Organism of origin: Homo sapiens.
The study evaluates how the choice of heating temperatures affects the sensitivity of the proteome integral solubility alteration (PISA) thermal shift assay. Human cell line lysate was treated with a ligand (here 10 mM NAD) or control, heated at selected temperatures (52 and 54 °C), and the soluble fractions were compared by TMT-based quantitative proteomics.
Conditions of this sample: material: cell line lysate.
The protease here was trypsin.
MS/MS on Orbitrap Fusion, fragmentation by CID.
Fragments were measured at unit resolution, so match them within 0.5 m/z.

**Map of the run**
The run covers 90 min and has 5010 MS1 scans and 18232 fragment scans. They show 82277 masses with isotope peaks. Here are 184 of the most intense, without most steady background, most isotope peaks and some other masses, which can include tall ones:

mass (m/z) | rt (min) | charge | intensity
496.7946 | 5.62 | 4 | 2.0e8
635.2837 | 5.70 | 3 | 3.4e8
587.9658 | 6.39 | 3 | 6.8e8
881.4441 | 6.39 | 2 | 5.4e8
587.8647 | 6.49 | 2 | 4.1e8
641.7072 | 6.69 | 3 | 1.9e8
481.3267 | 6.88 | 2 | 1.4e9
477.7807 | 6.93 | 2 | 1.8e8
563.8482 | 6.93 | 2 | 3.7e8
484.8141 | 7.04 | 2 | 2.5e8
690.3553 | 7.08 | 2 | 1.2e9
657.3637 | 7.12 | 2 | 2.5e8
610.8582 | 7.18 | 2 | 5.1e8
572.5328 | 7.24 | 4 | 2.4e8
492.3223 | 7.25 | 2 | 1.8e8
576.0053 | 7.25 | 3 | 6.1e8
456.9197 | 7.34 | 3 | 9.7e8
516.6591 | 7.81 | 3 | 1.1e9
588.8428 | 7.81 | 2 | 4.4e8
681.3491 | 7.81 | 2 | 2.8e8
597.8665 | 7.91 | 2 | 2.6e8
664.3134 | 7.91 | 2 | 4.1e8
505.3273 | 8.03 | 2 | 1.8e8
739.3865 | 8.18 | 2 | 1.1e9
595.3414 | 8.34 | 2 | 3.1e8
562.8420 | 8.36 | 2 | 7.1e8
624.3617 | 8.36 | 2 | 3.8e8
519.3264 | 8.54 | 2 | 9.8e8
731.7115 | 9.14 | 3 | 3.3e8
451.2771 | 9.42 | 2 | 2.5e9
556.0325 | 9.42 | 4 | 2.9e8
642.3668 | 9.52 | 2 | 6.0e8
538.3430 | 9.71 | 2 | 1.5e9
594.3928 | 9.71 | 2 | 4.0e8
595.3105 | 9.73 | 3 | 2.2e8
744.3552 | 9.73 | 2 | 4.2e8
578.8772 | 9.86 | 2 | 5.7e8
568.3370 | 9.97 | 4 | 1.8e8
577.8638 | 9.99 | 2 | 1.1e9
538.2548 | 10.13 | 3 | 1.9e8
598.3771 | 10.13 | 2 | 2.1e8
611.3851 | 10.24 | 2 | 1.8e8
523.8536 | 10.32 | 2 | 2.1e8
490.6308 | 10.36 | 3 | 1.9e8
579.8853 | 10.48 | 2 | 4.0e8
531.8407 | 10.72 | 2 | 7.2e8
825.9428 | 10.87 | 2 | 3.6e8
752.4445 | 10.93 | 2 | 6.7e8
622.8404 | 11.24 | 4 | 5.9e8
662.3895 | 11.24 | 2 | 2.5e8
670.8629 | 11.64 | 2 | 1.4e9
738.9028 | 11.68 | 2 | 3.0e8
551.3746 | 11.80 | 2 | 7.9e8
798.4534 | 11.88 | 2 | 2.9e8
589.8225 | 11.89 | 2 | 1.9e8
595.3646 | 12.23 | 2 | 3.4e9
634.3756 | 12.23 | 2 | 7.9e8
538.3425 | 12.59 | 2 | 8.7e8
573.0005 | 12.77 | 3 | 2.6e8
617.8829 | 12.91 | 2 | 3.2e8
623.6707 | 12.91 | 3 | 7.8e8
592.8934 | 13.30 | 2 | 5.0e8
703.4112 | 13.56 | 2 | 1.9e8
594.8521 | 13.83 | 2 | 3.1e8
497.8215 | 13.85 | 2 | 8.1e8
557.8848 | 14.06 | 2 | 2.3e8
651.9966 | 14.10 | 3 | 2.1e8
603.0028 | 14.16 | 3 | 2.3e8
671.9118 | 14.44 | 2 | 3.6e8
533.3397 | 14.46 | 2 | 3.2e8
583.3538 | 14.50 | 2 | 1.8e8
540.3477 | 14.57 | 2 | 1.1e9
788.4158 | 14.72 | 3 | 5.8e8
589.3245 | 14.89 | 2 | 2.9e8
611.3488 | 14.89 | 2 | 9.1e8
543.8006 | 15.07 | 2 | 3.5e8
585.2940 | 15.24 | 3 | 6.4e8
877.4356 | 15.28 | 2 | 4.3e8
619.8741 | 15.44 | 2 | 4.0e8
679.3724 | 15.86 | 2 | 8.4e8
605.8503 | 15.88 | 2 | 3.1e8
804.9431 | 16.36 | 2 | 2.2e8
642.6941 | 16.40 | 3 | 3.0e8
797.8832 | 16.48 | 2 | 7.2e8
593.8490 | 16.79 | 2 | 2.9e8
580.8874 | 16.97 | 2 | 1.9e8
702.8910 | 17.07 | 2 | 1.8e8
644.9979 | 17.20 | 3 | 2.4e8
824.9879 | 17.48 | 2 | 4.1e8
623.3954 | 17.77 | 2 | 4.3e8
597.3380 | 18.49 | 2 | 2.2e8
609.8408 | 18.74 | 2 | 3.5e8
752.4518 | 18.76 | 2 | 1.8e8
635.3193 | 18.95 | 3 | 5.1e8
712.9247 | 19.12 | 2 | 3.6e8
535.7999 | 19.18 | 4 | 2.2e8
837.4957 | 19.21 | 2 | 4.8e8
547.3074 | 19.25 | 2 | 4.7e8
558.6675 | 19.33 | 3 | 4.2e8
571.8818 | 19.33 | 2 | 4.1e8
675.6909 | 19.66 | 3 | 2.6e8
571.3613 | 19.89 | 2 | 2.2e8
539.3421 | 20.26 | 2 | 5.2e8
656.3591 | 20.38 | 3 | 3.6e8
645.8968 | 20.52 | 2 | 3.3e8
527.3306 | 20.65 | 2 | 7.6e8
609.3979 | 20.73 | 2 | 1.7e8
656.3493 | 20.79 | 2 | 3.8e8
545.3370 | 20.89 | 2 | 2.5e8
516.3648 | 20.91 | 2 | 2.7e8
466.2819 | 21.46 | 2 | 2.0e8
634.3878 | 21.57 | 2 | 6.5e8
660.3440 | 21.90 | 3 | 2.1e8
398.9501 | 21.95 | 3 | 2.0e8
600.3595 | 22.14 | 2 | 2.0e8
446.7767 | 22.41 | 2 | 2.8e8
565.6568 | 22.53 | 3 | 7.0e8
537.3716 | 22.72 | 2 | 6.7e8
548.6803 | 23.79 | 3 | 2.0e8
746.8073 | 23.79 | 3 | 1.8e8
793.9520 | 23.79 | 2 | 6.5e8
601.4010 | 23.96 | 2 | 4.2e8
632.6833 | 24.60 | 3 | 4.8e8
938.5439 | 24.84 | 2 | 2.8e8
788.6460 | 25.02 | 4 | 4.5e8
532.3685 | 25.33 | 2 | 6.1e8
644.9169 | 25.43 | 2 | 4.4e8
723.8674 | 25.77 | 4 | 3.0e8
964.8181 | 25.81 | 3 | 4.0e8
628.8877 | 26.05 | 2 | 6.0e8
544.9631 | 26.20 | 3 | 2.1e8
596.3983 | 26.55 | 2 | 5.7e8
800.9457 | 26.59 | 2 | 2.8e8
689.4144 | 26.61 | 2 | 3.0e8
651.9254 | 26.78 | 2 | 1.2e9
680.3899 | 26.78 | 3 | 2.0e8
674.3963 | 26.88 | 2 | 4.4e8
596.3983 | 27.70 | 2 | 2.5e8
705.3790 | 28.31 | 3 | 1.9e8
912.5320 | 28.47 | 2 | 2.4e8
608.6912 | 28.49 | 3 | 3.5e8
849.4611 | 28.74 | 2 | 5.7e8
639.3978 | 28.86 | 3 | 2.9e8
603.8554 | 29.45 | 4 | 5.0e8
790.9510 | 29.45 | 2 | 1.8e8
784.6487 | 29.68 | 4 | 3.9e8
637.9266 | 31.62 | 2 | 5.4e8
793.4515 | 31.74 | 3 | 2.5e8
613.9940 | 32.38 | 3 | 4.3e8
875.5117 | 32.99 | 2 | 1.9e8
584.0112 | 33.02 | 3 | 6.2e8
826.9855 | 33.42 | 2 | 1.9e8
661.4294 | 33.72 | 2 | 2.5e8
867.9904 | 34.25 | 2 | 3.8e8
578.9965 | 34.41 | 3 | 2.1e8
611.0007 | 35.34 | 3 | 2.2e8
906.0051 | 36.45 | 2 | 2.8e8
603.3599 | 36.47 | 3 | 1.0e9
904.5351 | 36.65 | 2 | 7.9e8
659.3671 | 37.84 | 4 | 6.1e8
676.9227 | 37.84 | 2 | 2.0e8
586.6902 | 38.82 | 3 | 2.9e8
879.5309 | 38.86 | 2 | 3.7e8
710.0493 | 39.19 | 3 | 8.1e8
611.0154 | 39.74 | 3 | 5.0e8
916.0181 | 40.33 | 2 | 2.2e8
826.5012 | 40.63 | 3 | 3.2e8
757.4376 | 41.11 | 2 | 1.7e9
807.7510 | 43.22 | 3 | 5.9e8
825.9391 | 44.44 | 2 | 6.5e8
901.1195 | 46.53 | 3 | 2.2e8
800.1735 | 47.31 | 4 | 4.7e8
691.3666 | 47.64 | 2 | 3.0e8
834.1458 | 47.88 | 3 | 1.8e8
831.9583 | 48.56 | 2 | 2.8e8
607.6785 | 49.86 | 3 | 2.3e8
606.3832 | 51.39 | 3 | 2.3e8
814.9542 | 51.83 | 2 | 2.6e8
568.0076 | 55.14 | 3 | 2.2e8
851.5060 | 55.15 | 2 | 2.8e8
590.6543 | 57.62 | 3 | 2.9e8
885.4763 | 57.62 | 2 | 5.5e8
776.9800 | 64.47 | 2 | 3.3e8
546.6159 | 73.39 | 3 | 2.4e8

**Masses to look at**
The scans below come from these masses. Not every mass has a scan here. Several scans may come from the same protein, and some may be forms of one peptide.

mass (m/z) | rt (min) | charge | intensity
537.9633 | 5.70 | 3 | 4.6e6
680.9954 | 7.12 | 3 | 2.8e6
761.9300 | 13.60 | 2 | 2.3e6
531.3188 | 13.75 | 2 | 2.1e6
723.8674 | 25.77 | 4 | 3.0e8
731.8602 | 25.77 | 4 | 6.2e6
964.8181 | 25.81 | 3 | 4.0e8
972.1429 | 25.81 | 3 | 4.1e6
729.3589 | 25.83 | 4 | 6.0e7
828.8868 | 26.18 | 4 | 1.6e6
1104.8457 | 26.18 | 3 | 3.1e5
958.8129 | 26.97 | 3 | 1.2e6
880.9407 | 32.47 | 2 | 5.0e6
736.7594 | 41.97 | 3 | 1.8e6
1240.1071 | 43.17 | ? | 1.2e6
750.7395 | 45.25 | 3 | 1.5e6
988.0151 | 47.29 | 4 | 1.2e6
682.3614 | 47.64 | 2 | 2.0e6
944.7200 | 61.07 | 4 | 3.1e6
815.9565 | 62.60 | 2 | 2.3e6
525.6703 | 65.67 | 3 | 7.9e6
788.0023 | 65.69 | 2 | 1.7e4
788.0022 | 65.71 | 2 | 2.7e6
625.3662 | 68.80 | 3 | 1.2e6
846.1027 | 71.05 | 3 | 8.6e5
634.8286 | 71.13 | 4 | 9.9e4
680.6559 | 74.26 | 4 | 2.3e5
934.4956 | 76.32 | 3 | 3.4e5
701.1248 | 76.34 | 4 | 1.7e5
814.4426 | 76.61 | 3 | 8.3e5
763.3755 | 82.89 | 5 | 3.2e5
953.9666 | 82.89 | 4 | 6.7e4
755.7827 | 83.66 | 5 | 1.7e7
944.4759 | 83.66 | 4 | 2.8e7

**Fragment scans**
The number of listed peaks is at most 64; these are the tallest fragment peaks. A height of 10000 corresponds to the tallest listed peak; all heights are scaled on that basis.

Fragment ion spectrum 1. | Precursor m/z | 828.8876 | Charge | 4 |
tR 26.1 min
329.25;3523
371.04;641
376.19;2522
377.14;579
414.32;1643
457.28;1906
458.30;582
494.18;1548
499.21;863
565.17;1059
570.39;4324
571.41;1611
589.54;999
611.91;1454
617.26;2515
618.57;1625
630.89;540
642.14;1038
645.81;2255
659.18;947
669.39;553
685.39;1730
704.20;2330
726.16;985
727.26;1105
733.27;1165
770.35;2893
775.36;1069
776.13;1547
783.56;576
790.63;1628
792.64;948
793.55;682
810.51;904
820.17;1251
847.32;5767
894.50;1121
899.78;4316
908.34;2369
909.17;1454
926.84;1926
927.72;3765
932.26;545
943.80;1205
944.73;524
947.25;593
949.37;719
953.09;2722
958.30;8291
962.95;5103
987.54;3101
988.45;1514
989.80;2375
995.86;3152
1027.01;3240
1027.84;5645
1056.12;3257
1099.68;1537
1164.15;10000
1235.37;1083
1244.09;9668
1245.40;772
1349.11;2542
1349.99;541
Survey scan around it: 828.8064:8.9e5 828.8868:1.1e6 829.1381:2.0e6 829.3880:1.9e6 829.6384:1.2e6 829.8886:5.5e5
Top candidate: (+229.16)-AVLPC(+57.02)QHAALC(+57.02)ELC(+57.02)AEGSEC(+57.02)PIC(+57.02)QPGR [0.99]
Source protein: RING finger protein unkempt homolog (UNK, Q9C0B0)
Peak labels: y3+ at 329.25, y7++ at 414.32, y4+ at 457.28, y4+ isotope at 458.30, y8++ at 494.18, b9++ at 589.54, y5+ at 617.26, y11++ at 630.89, b10++ at 645.81, b11++ at 726.16, b5+ at 770.35, b12++ at 790.63, b13++ at 847.32, b14++ at 926.84, y16++ at 932.26, b15++ at 962.95, y8+ at 987.54, y8+ isotope at 988.45, b16++ at 1027.01, b22++ at 1349.11

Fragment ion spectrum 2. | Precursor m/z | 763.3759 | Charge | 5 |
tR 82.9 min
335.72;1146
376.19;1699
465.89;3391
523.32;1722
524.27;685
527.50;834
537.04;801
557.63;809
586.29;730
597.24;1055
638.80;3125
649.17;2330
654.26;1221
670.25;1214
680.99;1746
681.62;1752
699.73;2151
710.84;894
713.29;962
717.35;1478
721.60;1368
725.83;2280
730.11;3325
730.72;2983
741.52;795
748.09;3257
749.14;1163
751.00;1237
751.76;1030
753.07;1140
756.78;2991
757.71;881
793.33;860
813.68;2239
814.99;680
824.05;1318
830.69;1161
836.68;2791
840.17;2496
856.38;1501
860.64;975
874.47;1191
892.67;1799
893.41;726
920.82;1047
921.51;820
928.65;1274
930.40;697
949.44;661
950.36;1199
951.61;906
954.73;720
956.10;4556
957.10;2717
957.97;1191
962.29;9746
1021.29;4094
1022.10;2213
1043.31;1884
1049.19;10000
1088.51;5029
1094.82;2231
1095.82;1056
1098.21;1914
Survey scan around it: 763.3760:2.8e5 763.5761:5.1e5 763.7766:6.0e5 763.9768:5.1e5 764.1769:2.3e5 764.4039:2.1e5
Top candidate: (+229.16)-ASFEEASNQLINHIEQFLDTNETPYFM(+15.99)K(+229.16) with a sodium ion in place of a proton (+21.982 Da) (unlocalised) [0.90]
Source protein: X-ray repair cross-complementing protein 5 (XRCC5, P13010)
Peak labels: y3++ at 335.72, y1+ at 376.19, y5++ at 465.89, y2+ at 523.32, y2+ isotope at 524.27, y3+ at 670.25, b5+ at 793.33, b14++ at 892.67, y5+ at 930.40, b16++ at 1021.29, b17++ at 1094.82

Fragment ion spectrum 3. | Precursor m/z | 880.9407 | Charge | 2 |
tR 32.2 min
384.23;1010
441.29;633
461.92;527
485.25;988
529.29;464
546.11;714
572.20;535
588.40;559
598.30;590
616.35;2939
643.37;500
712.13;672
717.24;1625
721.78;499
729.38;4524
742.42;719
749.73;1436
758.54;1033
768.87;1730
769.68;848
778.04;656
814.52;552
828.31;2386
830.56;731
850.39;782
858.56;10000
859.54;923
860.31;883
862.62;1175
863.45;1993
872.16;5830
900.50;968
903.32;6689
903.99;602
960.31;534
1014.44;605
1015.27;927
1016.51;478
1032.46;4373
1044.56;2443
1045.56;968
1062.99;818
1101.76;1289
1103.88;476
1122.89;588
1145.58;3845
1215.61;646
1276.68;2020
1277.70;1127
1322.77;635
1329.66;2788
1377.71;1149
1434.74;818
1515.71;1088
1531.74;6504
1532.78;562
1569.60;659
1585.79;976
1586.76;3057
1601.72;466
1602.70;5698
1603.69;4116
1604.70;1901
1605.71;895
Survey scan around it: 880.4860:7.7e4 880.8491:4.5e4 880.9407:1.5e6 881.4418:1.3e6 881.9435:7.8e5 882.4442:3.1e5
Top candidate: (+229.16)-PGTMIEWGNNWAR [0.99]
Source protein: Protein NipSnap homolog 1 (NIPSNAP1, Q9BPW8)
Peak labels: b2+ at 384.23, b3+ at 485.25, y4-NH3+ at 529.29, a4+ at 588.40, b4-H2O+ at 598.30, b4+ at 616.35, y5-NH3+ at 643.37, y6+ at 717.24, b5+ at 729.38, a6+ at 830.56, b6+ at 858.56, b6+ isotope at 859.54, p-H2O++ at 872.16, y7+ at 903.32, y8-H2O+ at 1014.44, y8+ at 1032.46, b7+ at 1044.56, b7+ isotope at 1045.56, y9+ at 1145.58, b9+ at 1215.61, y10+ at 1276.68, y10+ isotope at 1277.70, b10+ at 1329.66, y11+ at 1377.71, y12+ at 1434.74, b11+ at 1515.71, b12-NH3+ at 1569.60, b12+ at 1586.76

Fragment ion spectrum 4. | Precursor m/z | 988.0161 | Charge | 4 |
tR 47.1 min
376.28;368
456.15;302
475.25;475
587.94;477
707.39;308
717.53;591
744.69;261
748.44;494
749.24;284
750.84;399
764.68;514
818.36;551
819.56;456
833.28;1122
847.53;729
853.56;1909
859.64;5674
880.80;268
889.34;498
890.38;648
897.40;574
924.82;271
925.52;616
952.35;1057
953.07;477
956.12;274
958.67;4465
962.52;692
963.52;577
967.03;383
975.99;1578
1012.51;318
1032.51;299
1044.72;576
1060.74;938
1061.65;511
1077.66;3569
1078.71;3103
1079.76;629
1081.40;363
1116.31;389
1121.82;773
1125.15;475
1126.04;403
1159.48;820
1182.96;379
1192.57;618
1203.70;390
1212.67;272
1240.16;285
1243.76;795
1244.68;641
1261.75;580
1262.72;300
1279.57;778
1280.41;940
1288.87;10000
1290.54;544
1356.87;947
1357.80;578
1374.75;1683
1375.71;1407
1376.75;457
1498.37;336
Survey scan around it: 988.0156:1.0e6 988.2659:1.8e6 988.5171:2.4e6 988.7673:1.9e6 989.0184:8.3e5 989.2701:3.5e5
Top candidate: (+229.16)-IIYEVDDPSLPNDEGITALHNAVC(+57.02)AGHTEIVK(+229.16) [0.99]
Source protein: Apoptosis-stimulating of p53 protein 2 (TP53BP2, Q13625)
Peak labels: y1+ at 376.28, y4+ at 717.53, b4+ at 748.44, y13++ at 833.28, b5+ at 847.53, y22-NH3+++ or y22-H2O+++ at 853.56, y25-H2O+++ at 952.35, b6+ at 962.52, y16++ at 975.99, y18++ at 1060.74, b7+ or b18-H2O++ at 1077.66, y19++ at 1125.15, y9+ at 1243.76, y9+ isotope at 1244.68, b9+ at 1261.75, b9+ isotope at 1262.72, b10-H2O+ at 1356.87, b10-H2O+ isotope at 1357.80, b10+ at 1374.75, b10+ isotope at 1375.71

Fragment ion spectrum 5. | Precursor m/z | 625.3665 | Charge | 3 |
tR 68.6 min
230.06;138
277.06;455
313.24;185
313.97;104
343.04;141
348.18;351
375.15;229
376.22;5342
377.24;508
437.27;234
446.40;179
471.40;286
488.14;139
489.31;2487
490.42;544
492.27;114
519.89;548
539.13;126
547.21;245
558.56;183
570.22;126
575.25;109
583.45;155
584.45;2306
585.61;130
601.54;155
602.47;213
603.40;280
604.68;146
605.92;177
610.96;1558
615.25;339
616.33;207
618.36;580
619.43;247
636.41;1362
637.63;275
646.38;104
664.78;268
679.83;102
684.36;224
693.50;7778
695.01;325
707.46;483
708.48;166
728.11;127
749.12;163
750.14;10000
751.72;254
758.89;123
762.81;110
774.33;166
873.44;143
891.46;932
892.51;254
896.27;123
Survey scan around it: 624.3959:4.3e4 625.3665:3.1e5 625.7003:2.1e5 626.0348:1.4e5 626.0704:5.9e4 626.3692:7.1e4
Top candidate: (+229.16)-IFQSSVFEAFLK(+229.16) [0.99]
Source protein: DNA polymerase epsilon catalytic subunit A (POLE, Q07864)
Peak labels: y1+ at 376.22, y1+ isotope at 377.24, b6-H2O++ at 437.27, y2-H2O+ at 471.40, y2+ at 489.31, b7++ at 519.89, b8++ at 584.45, b9-H2O++ at 610.96, y3+ at 636.41, b10++ at 693.50, y4+ at 707.46, y4+ isotope at 708.48, b11++ at 750.14, b6+ at 891.46, b6+ isotope at 892.51

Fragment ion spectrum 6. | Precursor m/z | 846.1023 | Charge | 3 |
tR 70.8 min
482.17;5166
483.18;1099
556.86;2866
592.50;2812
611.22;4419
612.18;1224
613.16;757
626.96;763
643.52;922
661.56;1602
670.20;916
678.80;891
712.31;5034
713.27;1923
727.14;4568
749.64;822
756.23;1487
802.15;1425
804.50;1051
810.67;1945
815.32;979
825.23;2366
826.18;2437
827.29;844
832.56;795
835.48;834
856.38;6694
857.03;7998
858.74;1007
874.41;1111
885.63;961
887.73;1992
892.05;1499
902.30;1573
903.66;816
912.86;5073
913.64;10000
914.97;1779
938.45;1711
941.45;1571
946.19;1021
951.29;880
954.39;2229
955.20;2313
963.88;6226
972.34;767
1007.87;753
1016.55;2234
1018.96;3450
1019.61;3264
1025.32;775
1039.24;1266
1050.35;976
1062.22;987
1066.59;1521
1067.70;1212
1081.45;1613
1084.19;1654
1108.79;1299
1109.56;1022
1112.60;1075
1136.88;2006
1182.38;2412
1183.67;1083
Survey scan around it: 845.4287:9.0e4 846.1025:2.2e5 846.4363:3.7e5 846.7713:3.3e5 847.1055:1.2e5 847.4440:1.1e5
Top candidate: (+229.16)-DPSQVENLASSLQLITEC(+57.02)FR [0.99]
Source protein: Ataxin-10 (ATXN10, Q9UBB4)
Peak labels: y3+ at 482.17, y3+ isotope at 483.18, y4+ at 611.22, y4+ isotope at 612.18, b10-H2O++ at 626.96, y5+ at 712.31, y5+ isotope at 713.27, b12-H2O++ at 727.14, y6+ at 825.23, b14++ at 856.38, b15++ at 912.86, y7+ at 938.45, b16++ at 963.88, b17-H2O++ at 1018.96, y8+ at 1066.59, y8+ isotope at 1067.70, b8+ at 1112.60, b9+ at 1183.67

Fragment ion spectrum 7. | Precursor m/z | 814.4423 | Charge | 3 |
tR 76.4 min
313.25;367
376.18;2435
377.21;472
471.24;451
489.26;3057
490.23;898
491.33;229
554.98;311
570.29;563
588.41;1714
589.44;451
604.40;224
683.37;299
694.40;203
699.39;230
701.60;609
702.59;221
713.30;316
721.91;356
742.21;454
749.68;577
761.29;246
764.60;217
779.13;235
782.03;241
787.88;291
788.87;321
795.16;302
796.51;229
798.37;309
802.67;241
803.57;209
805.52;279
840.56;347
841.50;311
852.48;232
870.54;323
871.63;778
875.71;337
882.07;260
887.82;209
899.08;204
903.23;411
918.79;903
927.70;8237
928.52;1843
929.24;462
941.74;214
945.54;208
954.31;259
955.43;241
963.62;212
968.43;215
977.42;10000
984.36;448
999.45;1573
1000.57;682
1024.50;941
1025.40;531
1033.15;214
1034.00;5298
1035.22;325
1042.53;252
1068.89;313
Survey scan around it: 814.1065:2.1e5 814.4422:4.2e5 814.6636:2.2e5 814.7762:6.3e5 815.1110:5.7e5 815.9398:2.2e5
Top candidate: (+229.16)-FMWGTFPGC(+57.02)LADQLVLK(+229.16) [0.99]
Source protein: Small ribosomal subunit protein uS3m (MRPS24, Q96EL2)
Peak labels: y1+ at 376.18, y2+ at 489.26, y3+ at 588.41, y3+ isotope at 589.44, b3+ at 694.40, y11++ at 721.91, b5+ at 852.48, b14-H2O++ or b14-NH3++ at 918.79, b14++ at 927.70, b15++ at 977.42, b6+ at 999.45, b6+ isotope at 1000.57, y16++ at 1033.15, b16++ at 1034.00

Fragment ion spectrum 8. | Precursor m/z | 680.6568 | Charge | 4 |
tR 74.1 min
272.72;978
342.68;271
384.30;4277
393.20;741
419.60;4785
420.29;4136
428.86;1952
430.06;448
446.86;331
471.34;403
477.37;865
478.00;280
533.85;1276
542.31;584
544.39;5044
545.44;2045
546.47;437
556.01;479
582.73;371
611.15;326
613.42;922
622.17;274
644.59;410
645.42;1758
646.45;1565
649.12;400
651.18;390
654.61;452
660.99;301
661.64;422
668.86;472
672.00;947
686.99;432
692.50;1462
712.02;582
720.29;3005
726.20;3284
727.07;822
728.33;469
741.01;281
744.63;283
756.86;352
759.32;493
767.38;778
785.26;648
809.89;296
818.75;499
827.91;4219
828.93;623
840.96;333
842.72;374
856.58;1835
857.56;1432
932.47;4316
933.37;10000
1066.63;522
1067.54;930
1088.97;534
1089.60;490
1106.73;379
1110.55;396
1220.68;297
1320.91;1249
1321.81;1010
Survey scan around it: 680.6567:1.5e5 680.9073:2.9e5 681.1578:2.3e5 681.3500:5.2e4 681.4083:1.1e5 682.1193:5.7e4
Top candidate: (+229.16)-QLAAATAPIPGATLLDDLITPAK(+229.16) [0.90]
Source protein: G patch domain-containing protein 1 (GPATCH1, Q9BRR8)
Peak labels: y3++ at 272.72, b7++ at 428.86, b2+ at 471.34, b8++ at 477.37, b9++ at 533.85, b3+ at 542.31, y3+ at 544.39, y3+ isotope at 545.44, b4+ at 613.42, y4+ at 645.42, y14++ at 827.91, b7+ at 856.58, y16++ at 932.47, b9+ at 1066.63, y20++ at 1089.60, b11+ at 1220.68

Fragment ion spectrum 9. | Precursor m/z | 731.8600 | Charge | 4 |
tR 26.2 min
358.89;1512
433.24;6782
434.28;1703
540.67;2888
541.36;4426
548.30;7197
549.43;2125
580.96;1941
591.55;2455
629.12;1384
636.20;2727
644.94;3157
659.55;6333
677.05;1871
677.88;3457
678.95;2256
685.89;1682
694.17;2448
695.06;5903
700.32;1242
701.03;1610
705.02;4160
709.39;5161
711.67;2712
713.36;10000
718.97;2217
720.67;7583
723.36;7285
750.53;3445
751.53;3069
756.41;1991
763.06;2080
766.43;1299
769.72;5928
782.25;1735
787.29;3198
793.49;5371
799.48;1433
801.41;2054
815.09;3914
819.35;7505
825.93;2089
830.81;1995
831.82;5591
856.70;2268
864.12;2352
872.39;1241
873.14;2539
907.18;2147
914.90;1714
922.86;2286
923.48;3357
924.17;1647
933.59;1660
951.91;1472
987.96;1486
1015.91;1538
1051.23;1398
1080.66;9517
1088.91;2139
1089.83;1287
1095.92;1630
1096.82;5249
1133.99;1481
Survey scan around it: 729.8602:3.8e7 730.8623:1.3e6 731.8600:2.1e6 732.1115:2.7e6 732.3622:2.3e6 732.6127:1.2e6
Top candidate: (+229.16)-TQTVC(+57.02)NFTDGALVQHQEW(+31.99)DGK(+229.16) [0.85]
Source protein: Fatty acid-binding protein 5 (FABP5, Q01469) (or a close relative)
Peak labels: y2+ at 433.24, y2+ isotope at 434.28, y3+ at 548.30, y3+ isotope at 549.43, y7++ at 580.96, y8++ at 644.94, y4+ at 766.43, b12++ at 769.72, b5-H2O+ at 801.41, y12++ at 815.09, b5+ at 819.35, y13++ at 872.39, y14++ at 922.86, b6+ at 933.59, b15++ at 951.91, y17++ at 1133.99

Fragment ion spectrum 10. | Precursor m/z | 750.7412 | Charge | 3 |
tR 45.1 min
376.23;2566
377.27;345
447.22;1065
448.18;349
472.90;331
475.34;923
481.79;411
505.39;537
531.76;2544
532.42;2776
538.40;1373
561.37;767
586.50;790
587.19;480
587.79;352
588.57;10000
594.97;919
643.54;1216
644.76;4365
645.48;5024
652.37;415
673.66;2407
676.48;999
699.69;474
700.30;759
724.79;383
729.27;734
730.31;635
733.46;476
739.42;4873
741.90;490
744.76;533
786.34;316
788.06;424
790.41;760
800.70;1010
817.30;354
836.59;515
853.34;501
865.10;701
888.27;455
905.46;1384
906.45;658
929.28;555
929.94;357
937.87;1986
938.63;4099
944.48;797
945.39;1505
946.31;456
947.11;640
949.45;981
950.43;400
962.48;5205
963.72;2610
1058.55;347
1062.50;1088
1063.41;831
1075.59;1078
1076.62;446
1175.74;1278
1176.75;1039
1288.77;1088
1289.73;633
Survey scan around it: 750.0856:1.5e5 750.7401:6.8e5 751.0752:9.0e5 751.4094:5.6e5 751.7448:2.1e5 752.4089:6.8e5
Top candidate: (+229.16)-N(+0.98)DLGVGYLLIGDNDNAK(+229.16) [0.90]
Source protein: Aspartyl/asparaginyl beta-hydroxylase (ASPH, Q12797)
Peak labels: y1+ at 376.23, y1+ isotope at 377.27, y2+ at 447.22, y2+ isotope at 448.18, b7++ at 475.34, y7++ at 481.79, b8++ at 531.76, y8++ at 538.40, y3+ at 561.37, b9++ at 588.57, y9++ at 594.97, b10++ at 644.76, b11++ at 673.66, y4+ at 676.48, b5+ at 729.27, b6+ at 786.34, b13++ at 788.06, y5+ at 790.41, y6+ at 905.46, y6+ isotope at 906.45, b16++ at 937.87, b7+ at 949.45, b7+ isotope at 950.43, y7+ at 962.48, b8+ at 1062.50, b8+ isotope at 1063.41, y8+ at 1075.59, y8+ isotope at 1076.62, b9+ at 1175.74, b9+ isotope at 1176.75, b10+ at 1288.77, b10+ isotope at 1289.73

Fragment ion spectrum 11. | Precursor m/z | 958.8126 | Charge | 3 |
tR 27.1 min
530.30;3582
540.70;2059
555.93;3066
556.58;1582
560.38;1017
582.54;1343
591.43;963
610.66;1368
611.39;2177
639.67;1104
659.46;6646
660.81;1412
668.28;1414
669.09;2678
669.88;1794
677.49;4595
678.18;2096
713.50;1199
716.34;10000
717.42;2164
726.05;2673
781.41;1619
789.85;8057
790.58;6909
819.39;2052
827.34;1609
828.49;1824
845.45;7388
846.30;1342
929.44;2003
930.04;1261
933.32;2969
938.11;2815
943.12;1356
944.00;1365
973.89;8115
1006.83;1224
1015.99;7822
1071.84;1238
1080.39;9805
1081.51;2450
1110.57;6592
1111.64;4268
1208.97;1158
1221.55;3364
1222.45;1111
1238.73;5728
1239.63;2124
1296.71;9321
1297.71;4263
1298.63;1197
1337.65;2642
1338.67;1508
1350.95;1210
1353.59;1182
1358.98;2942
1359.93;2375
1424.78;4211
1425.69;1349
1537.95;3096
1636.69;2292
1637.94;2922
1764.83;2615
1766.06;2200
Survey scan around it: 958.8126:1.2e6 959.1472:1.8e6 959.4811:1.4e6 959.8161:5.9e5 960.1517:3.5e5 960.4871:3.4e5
Compared with scan 9, the neutral mass is about 49.99 Da lighter. The peaks in common include scan 9's b5+ and b6+. Shifted by that mass, divided by the ion's charge: that scan's y4+ to 716.34, y7++ to 555.93, y12++ to 789.85.
Top candidate: (+229.16)-TQTVC(+57.02)NFTDGALVQHQEWD(-18.01)GK(+229.16) [0.85]
Source protein: Fatty acid-binding protein 5 (FABP5, Q01469) (or a close relative)
Peak labels: y3+ at 530.30, y7++ at 555.93, b3+ at 560.38, b4+ at 659.46, b10++ at 677.49, y4+ at 716.34, y4+ isotope at 717.42, y10++ at 726.05, y12++ at 789.85, b5+ at 819.39, y5-NH3+ at 828.49, y5+ at 845.45, y5+ isotope at 846.30, b6+ at 933.32, b16++ at 1015.99, b17++ or b7+ at 1080.39, y7+ at 1110.57, y7+ isotope at 1111.64, y19++ at 1208.97, b19++ at 1221.55, y8+ at 1238.73, y8+ isotope at 1239.63, b9+ at 1296.71, b9+ isotope at 1297.71, y9+ at 1337.65, y9+ isotope at 1338.67, b10+ at 1353.59, b11+ at 1424.78, b11+ isotope at 1425.69, b12+ at 1537.95, b13+ at 1636.69, b14+ at 1764.83

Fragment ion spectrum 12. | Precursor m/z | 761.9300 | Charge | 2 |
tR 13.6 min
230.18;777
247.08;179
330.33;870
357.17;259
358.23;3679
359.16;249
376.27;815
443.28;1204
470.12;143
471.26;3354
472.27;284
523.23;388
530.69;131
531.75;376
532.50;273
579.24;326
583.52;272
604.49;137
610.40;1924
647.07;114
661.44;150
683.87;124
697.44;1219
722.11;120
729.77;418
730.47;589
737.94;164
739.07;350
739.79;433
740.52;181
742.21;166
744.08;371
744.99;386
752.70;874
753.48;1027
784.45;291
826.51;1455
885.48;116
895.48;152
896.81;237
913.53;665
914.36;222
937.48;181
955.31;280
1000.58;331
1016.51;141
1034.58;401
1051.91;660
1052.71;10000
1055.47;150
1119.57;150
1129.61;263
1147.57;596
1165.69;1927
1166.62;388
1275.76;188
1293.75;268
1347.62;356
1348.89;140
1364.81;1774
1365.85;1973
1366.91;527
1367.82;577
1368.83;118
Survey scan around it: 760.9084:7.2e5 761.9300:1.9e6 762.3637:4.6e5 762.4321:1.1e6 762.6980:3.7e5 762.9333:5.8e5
Top candidate: (+229.16)-QLPESESFK(+229.16) [0.99]
Source protein: InaD-like protein (PATJ, Q8NI35)
Peak labels: a1+ at 330.33, b1+ at 358.23, b1+ isotope at 359.16, y1+ at 376.27, a2+ at 443.28, b2+ at 471.26, b2+ isotope at 472.27, y2+ at 523.23, y8++ at 583.52, y3+ at 610.40, b4+ at 697.44, p-H2O++ at 752.70, b5+ at 784.45, y5+ at 826.51, b6-H2O+ at 895.48, b6+ at 913.53, b6+ isotope at 914.36, y6-H2O+ at 937.48, b7+ at 1000.58, y7-H2O+ at 1034.58, y7+ at 1052.71, b8-H2O+ at 1129.61, b8+ at 1147.57, y8+ at 1165.69, y8+ isotope at 1166.62

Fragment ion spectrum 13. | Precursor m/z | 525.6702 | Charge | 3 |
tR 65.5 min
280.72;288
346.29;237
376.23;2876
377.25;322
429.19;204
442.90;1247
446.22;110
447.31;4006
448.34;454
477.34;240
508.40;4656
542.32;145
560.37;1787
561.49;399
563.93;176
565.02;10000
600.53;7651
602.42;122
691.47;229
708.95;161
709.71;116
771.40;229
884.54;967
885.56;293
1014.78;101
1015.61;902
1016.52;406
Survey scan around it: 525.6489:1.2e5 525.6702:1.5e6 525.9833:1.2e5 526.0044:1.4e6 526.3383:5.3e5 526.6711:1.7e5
Top candidate: (+229.16)-VTLLDLMIAK(+229.16) [0.99]
Source protein: Ataxin-10 (ATXN10, Q9UBB4)
Peak labels: y3++ at 280.72, y4++ at 346.29, y1+ at 376.23, y2-H2O+ at 429.19, b6++ at 442.90, y2+ at 447.31, y2+ isotope at 448.34, b7++ at 508.40, y3-H2O+ at 542.32, y3+ at 560.37, y3+ isotope at 561.49, b8++ at 565.02, b9++ at 600.53, y4+ at 691.47, b5+ at 771.40, b6+ at 884.54, b6+ isotope at 885.56, b7+ at 1015.61, b7+ isotope at 1016.52

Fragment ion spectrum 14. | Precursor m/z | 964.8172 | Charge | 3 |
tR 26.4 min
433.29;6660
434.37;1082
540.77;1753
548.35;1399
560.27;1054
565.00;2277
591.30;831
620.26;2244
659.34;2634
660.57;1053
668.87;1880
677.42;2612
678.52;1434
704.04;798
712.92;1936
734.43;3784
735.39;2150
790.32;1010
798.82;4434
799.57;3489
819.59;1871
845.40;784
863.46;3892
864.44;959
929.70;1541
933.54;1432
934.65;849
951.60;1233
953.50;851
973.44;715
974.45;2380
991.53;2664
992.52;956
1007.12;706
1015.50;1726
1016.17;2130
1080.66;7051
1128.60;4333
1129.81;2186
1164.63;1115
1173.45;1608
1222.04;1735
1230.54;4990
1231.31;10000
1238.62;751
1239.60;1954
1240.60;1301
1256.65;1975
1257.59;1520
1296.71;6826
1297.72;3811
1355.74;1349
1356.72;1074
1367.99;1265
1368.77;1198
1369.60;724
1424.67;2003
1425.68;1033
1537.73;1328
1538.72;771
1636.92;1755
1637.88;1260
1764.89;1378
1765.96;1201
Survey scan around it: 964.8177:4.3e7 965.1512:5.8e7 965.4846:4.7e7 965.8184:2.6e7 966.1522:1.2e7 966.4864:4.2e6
Against scan 11, the neutral mass is about 18.01 Da heavier. Recurring here: that scan's b6+, b9+, b10++, b11+, b12+, b13+, b14+ and b16++. Shifted by that mass, divided by the ion's charge: scan 11's b19++ to 1230.54, y3+ to 548.35, y4+ to 734.43, y5+ to 863.46, y7+ to 1128.60.
Top candidate: (+229.16)-TQTVC(+57.02)NFTDGALVQHQEWDGK(+229.16) [0.99]
Source protein: Fatty acid-binding protein 5 (FABP5, Q01469) (or a close relative)
Peak labels: y2+ at 433.29, y2+ isotope at 434.37, y3+ at 548.35, b3+ at 560.27, y7++ at 565.00, b8++ at 591.30, b4+ at 659.34, b10++ at 677.42, b11-H2O++ at 704.04, b11++ at 712.92, y4+ at 734.43, y4+ isotope at 735.39, y12++ at 798.82, y5-H2O+ at 845.40, y5+ at 863.46, y5+ isotope at 864.44, b6+ at 933.54, b6+ isotope at 934.65, b15++ at 951.60, y6-H2O+ at 973.44, y6-NH3+ at 974.45, y6+ at 991.53, y6+ isotope at 992.52, b16++ at 1015.50, y7+ at 1128.60, b18++ at 1173.45, b19++ at 1230.54, y8-H2O+ at 1238.62, y8-NH3+ at 1239.60, y8-NH3+ isotope at 1240.60, y8+ at 1256.65, y8+ isotope at 1257.59, b9+ at 1296.71, b9+ isotope at 1297.72, y9+ at 1355.74, y9+ isotope at 1356.72, b11+ at 1424.67, b11+ isotope at 1425.68, b12+ at 1537.73, b12+ isotope at 1538.72, b13+ at 1636.92, b13+ isotope at 1637.88, b14+ at 1764.89, b14+ isotope at 1765.96

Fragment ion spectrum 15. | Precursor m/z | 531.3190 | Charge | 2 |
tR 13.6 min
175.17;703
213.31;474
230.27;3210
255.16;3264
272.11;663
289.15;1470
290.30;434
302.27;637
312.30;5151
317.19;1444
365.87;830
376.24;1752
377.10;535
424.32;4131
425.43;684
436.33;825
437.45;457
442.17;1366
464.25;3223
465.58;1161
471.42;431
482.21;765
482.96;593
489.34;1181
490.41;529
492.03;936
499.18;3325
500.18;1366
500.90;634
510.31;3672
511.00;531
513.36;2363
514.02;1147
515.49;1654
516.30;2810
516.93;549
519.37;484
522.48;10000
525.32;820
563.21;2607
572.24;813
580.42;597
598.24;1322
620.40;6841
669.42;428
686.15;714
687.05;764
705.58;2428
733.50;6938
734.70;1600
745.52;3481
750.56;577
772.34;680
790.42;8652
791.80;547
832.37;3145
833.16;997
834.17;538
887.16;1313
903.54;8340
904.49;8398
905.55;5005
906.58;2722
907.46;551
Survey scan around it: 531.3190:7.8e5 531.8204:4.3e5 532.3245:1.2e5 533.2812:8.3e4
Top candidate: (+229.16)-SFVGLGPR [0.99]
Source protein: Nuclear factor 1 C-type (NFIC, P08651)
Peak labels: y1+ at 175.17, y2+ at 272.11, a1+ at 289.15, b1+ at 317.19, a2+ at 436.33, y4+ at 442.17, b2+ at 464.25, y5-NH3+ at 482.21, y5+ at 499.18, y5+ isotope at 500.18, p-H2O++ at 522.48, b3+ at 563.21, y6-H2O+ at 580.42, y6+ at 598.24, b4+ at 620.40, b5+ at 733.50, b5+ isotope at 734.70, y7+ at 745.52, b6-H2O+ at 772.34, b6+ at 790.42

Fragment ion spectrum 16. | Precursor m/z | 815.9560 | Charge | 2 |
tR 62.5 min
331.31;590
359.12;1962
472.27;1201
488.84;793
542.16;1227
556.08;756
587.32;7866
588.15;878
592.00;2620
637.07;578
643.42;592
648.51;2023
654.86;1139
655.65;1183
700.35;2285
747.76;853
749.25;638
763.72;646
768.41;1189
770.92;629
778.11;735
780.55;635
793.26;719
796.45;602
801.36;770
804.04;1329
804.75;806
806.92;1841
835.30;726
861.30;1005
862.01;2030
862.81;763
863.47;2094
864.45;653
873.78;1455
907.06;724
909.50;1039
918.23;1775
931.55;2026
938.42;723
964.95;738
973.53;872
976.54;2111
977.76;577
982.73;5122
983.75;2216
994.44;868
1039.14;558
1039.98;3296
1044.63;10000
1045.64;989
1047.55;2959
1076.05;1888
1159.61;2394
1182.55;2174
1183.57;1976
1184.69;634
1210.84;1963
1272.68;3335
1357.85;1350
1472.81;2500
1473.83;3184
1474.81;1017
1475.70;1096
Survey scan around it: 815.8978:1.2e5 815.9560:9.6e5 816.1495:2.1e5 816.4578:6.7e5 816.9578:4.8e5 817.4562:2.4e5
Top candidate: (+229.16)-ELDLYLAYFVR [0.99]
Source protein: Nuclear factor 1 C-type (NFIC, P08651)
Peak labels: a1+ at 331.31, b1+ at 359.12, b2+ at 472.27, b3+ at 587.32, b3+ isotope at 588.15, y10++ at 637.07, b4+ at 700.35, y6+ at 768.41, p-H2O++ at 806.92, b5+ at 863.47, b5+ isotope at 864.45, y7+ at 931.55, b6+ at 976.54, y8+ at 1044.63, y8+ isotope at 1045.64, b7+ at 1047.55, y9+ at 1159.61, y10+ at 1272.68, b9+ at 1357.85

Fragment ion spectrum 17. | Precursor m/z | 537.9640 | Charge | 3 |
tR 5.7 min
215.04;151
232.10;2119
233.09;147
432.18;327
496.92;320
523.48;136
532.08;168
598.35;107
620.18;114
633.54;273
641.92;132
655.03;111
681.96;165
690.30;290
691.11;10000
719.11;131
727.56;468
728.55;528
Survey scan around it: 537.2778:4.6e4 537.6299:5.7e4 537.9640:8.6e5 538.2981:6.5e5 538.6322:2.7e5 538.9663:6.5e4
Top candidate: (+229.16)-K(+229.16)FEETTADGR [0.98]
Source protein: Fatty acid-binding protein 5 (FABP5, Q01469)
Peak labels: y2+ at 232.10, b3++ at 432.18, b4++ at 496.92, b7++ at 633.54, b8++ at 691.11

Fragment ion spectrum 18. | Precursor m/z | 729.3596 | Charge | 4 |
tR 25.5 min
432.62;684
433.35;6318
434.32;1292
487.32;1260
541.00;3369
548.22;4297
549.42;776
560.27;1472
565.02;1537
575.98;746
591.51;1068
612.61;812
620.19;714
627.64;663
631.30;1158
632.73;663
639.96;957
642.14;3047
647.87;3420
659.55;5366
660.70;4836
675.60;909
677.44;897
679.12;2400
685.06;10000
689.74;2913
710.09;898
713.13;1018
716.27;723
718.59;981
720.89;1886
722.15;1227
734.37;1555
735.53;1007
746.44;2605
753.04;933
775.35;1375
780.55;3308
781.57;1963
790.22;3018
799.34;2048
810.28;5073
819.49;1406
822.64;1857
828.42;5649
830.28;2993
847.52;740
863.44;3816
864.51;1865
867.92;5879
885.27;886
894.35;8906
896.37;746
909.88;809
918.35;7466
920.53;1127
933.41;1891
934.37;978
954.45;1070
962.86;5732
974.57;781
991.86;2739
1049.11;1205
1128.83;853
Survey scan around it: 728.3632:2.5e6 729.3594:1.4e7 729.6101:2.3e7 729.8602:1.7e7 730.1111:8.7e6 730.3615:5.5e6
Top candidate: unknown

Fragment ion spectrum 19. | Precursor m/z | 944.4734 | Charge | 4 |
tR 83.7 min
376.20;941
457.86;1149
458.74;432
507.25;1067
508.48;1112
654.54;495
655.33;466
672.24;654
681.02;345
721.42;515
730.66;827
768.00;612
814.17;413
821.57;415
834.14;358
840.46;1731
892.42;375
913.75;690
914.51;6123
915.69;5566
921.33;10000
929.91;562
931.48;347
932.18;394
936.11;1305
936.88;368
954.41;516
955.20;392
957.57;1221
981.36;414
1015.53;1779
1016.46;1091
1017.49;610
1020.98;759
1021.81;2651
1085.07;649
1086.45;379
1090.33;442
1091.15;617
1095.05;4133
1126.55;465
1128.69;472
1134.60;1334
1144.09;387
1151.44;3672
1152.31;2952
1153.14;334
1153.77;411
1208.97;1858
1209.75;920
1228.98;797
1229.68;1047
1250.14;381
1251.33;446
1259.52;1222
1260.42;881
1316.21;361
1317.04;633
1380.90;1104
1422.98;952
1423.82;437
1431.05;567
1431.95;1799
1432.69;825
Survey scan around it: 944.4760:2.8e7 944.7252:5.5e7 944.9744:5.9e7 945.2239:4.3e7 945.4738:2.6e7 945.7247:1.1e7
Compared with scan 2, this peptide measures about 37.98 Da lighter. Shared peaks include that scan's b14++, b16++ and y1+.
Top candidate: (+229.16)-ASFEEASNQLINHIEQFLDTNETPYFMK(+229.16) [0.90]
Source protein: X-ray repair cross-complementing protein 5 (XRCC5, P13010)
Peak labels: y1+ at 376.20, y5++ at 457.86, y2+ at 507.25, y6++ at 508.48, y3+ at 654.54, b14++ at 892.42, y5+ at 914.51, y6+ at 1015.53, y6+ isotope at 1016.46, b16++ at 1020.98, y7-H2O+ at 1126.55, b18++ at 1151.44, b19++ at 1208.97, b20++ at 1259.52, b21++ at 1316.21, b22++ at 1380.90

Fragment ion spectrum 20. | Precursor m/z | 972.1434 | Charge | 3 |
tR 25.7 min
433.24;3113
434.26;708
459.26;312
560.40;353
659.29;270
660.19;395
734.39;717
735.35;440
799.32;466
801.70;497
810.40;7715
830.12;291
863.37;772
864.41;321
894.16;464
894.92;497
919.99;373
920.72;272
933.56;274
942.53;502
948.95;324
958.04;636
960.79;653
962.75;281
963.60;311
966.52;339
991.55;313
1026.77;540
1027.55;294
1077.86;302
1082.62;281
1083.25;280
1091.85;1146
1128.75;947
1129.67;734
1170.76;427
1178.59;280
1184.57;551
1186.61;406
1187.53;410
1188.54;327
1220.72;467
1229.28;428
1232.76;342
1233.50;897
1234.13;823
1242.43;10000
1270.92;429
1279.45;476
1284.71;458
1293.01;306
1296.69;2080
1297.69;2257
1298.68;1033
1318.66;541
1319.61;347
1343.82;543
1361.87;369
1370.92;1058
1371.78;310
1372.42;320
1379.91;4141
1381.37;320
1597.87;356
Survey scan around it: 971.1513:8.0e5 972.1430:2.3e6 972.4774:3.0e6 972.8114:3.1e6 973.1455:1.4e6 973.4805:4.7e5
Top candidate: (+229.16)-TQTVC(+57.02)NFTDGALVQHQEWDGK(+229.16) + a sodium ion in place of a proton (+21.982 Da) (site open) [0.40]
Source protein: Fatty acid-binding protein 5 (FABP5, Q01469) (or a close relative), if the peptide is right
Peak labels: y2+ at 433.24, y2+ isotope at 434.26, b2+ at 459.26, b3+ at 560.40, b4+ at 659.29, y4+ at 734.39, y4+ isotope at 735.35, b13++ at 830.12, y5+ at 863.37, y5+ isotope at 864.41, b14++ at 894.16, b6+ at 933.56, b16++ at 1026.77, y17++ or y7+ at 1128.75, b19-NH3++ at 1233.50, b9+ at 1318.66, b9+ isotope at 1319.61

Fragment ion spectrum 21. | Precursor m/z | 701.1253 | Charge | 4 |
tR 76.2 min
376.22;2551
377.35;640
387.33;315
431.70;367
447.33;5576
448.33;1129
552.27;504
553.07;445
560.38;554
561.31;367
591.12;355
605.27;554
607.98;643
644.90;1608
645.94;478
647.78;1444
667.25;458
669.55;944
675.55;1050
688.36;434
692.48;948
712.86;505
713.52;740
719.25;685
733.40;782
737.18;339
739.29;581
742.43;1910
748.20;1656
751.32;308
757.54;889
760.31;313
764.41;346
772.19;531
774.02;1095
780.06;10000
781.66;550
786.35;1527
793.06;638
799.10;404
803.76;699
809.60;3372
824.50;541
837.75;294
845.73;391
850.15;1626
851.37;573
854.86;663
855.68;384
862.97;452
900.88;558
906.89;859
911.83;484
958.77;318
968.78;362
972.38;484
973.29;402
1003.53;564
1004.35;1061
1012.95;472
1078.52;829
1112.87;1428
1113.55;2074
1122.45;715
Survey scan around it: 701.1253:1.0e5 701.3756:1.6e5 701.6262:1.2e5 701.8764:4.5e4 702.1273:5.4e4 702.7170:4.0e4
Top candidate: (+229.16)-YAPTEAQLNAVDALIDSMSLAK(+229.16) with a sodium ion in place of a proton (+21.982 Da) (unlocalised) [0.40]
Source protein: X-ray repair cross-complementing protein 5 (XRCC5, P13010), if the peptide is right
Peak labels: y1+ at 376.22, y1+ isotope at 377.35, y2+ at 447.33, y2+ isotope at 448.33, y3+ at 560.38, b10++ at 644.90, y12++ at 757.54, y13++ at 793.06, y14++ at 850.15, y15++ at 906.89, b18++ at 1078.52

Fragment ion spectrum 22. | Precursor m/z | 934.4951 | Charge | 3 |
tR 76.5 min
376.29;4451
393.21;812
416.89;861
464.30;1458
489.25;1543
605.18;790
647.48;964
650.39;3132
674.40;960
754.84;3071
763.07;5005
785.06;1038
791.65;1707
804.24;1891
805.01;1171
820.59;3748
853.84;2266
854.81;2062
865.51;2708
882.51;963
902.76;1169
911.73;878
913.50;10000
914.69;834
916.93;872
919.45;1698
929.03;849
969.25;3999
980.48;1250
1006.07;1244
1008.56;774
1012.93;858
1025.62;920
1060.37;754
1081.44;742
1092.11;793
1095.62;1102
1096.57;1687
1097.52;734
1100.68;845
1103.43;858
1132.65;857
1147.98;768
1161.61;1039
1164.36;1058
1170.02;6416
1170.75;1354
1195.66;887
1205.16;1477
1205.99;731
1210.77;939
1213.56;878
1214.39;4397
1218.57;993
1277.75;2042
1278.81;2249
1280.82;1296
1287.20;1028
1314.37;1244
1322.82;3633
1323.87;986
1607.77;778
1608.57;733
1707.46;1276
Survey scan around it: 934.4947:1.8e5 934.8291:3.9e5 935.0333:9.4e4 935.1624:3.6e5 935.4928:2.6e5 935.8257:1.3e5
Top candidate: (+229.16)-YAPTEAQLNAVDALIDSMSLAK(+229.16) and a sodium ion in place of a proton (+21.982 Da), position not fixed by the fragments [0.40]
Source protein: X-ray repair cross-complementing protein 5 (XRCC5, P13010), if the peptide is right
Peak labels: y1+ at 376.29, b1+ at 393.21, b2+ at 464.30, y4+ at 647.48, b12++ at 763.07, y6+ at 865.51, b15++ at 911.73, b16++ at 969.25, y7+ at 980.48, y17++ at 1006.07, b17++ at 1012.93, y20++ at 1170.02, y21++ at 1205.16, b21++ at 1213.56, y10+ at 1277.75

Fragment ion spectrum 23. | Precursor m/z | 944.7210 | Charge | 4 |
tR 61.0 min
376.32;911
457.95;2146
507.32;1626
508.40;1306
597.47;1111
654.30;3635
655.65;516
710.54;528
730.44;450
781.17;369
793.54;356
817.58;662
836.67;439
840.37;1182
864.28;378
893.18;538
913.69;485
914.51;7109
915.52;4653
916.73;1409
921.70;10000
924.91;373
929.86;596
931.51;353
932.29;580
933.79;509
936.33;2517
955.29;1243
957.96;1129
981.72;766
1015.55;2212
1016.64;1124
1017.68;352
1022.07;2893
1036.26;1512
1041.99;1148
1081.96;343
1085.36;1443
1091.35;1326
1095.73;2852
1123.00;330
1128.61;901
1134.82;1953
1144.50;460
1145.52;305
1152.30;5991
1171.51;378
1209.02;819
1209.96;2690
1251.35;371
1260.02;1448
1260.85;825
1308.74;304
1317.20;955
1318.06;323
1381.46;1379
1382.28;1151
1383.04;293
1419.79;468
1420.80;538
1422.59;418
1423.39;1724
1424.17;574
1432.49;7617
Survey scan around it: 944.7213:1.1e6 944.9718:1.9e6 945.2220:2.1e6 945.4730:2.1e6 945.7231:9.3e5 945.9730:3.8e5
Against scan 19, the neutral mass is about 0.99 Da heavier. Recurring here: that scan's b19++, b20++, y1+, y2+, y3+, y5+, y5++ and y6+.
Top candidate: (+229.16)-ASFEEASNQLIN(+0.98)HIEQFLDTNETPYFMK(+229.16) [0.55] / (+229.16)-ASFEEASN(+0.98)QLINHIEQFLDTNETPYFMK(+229.16) [0.25] / (+229.16)-ASFEEASNQ(+0.98)LINHIEQFLDTNETPYFMK(+229.16) [0.05]
Source protein: X-ray repair cross-complementing protein 5 (XRCC5, P13010)
Peak labels (best match): y1+ at 376.32, y5++ at 457.95, y2+ at 507.32, b9++ at 597.47, y3+ at 654.30, b5+ at 793.54, y4+ at 817.58, b6+ at 864.28, b14++ at 893.18, y5+ at 914.51, y5+ isotope at 915.52, b15++ at 957.96, y6+ at 1015.55, y6+ isotope at 1016.64, y7+ at 1144.50, y7+ isotope at 1145.52, b19++ at 1209.02, b20++ at 1260.02, b22++ at 1381.46, b11+ at 1419.79

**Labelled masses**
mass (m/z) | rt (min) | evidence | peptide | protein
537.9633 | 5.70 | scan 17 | (+229.16)-K(+229.16)FEETTADGR | FABP5
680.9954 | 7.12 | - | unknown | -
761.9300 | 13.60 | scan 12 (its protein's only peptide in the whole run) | (+229.16)-QLPESESFK(+229.16) | PATJ (rests on one peptide)
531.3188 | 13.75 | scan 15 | (+229.16)-SFVGLGPR | NFIC
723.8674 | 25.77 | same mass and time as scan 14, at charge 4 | (+229.16)-TQTVC(+57.02)NFTDGALVQHQEWDGK(+229.16) | FABP5 (or a close relative)
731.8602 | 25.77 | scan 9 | (+229.16)-TQTVC(+57.02)NFTDGALVQHQEW(+31.99)DGK(+229.16) | FABP5 (or a close relative)
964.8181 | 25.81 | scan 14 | (+229.16)-TQTVC(+57.02)NFTDGALVQHQEWDGK(+229.16) | FABP5 (or a close relative)
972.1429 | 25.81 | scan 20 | (+229.16)-TQTVC(+57.02)NFTDGALVQHQEWDGK(+229.16) and a sodium ion in place of a proton (+21.982 Da), position not fixed by the fragments (only a guess) | FABP5 (or a close relative), if the peptide is right
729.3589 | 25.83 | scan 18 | unknown | -
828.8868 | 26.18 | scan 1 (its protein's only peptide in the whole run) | (+229.16)-AVLPC(+57.02)QHAALC(+57.02)ELC(+57.02)AEGSEC(+57.02)PIC(+57.02)QPGR | UNK (rests on one peptide)
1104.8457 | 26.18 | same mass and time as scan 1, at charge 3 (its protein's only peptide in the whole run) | (+229.16)-AVLPC(+57.02)QHAALC(+57.02)ELC(+57.02)AEGSEC(+57.02)PIC(+57.02)QPGR | UNK (rests on one peptide)
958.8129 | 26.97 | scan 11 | (+229.16)-TQTVC(+57.02)NFTDGALVQHQEWD(-18.01)GK(+229.16) | FABP5 (or a close relative)
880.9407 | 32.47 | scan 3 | (+229.16)-PGTMIEWGNNWAR | NIPSNAP1
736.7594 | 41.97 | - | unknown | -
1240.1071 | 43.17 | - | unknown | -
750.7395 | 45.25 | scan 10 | (+229.16)-N(+0.98)DLGVGYLLIGDNDNAK(+229.16) | ASPH
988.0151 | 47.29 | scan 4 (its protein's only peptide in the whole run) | (+229.16)-IIYEVDDPSLPNDEGITALHNAVC(+57.02)AGHTEIVK(+229.16) | TP53BP2 (rests on one peptide)
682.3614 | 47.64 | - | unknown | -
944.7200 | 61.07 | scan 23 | (+229.16)-ASFEEASNQLIN(+0.98)HIEQFLDTNETPYFMK(+229.16) (site uncertain) | XRCC5
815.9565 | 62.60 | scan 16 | (+229.16)-ELDLYLAYFVR | NFIC
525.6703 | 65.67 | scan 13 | (+229.16)-VTLLDLMIAK(+229.16) | ATXN10
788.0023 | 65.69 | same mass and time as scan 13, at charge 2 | (+229.16)-VTLLDLMIAK(+229.16) | ATXN10
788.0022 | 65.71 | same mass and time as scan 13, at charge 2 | (+229.16)-VTLLDLMIAK(+229.16) | ATXN10
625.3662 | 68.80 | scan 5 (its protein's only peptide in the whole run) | (+229.16)-IFQSSVFEAFLK(+229.16) | POLE (rests on one peptide)
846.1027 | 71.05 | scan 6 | (+229.16)-DPSQVENLASSLQLITEC(+57.02)FR | ATXN10
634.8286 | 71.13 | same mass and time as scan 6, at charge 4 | (+229.16)-DPSQVENLASSLQLITEC(+57.02)FR | ATXN10
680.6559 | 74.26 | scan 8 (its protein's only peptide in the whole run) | (+229.16)-QLAAATAPIPGATLLDDLITPAK(+229.16) | GPATCH1 (rests on one peptide)
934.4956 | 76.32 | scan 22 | (+229.16)-YAPTEAQLNAVDALIDSMSLAK(+229.16) with a sodium ion in place of a proton (+21.982 Da) (unlocalised) (only a guess) | XRCC5, if the peptide is right
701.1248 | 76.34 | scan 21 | (+229.16)-YAPTEAQLNAVDALIDSMSLAK(+229.16), carrying a sodium ion in place of a proton (+21.982 Da) at an undetermined site (only a guess) | XRCC5, if the peptide is right
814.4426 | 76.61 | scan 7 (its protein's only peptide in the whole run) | (+229.16)-FMWGTFPGC(+57.02)LADQLVLK(+229.16) | MRPS24 (rests on one peptide)
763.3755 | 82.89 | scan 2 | (+229.16)-ASFEEASNQLINHIEQFLDTNETPYFM(+15.99)K(+229.16) plus a sodium ion in place of a proton (+21.982 Da), site not determined | XRCC5
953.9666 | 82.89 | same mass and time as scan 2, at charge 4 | (+229.16)-ASFEEASNQLINHIEQFLDTNETPYFM(+15.99)K(+229.16) plus a sodium ion in place of a proton (+21.982 Da), site not determined | XRCC5
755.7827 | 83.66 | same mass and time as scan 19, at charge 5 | (+229.16)-ASFEEASNQLINHIEQFLDTNETPYFMK(+229.16) | XRCC5
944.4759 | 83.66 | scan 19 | (+229.16)-ASFEEASNQLINHIEQFLDTNETPYFMK(+229.16) | XRCC5

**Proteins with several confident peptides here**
- Scans 6 and 13: 2 peptides of Ataxin-10 (ATXN10, Q9UBB4). These scans cover residues 67-86 and 244-253 of its 475 residues.
- Scans 9, 11, 14 and 17: 2 peptides of Fatty acid-binding protein 5 (FABP5, Q01469). These scans cover residues 72-81 and 83-103 of its 135 residues. 1 of the peptides could also come from a close relative. Scan 20 may belong here too.
- Scans 15 and 16: 2 peptides of Nuclear factor 1 C-type (NFIC, P08651). These scans cover residues 175-185 and 487-494 of its 508 residues.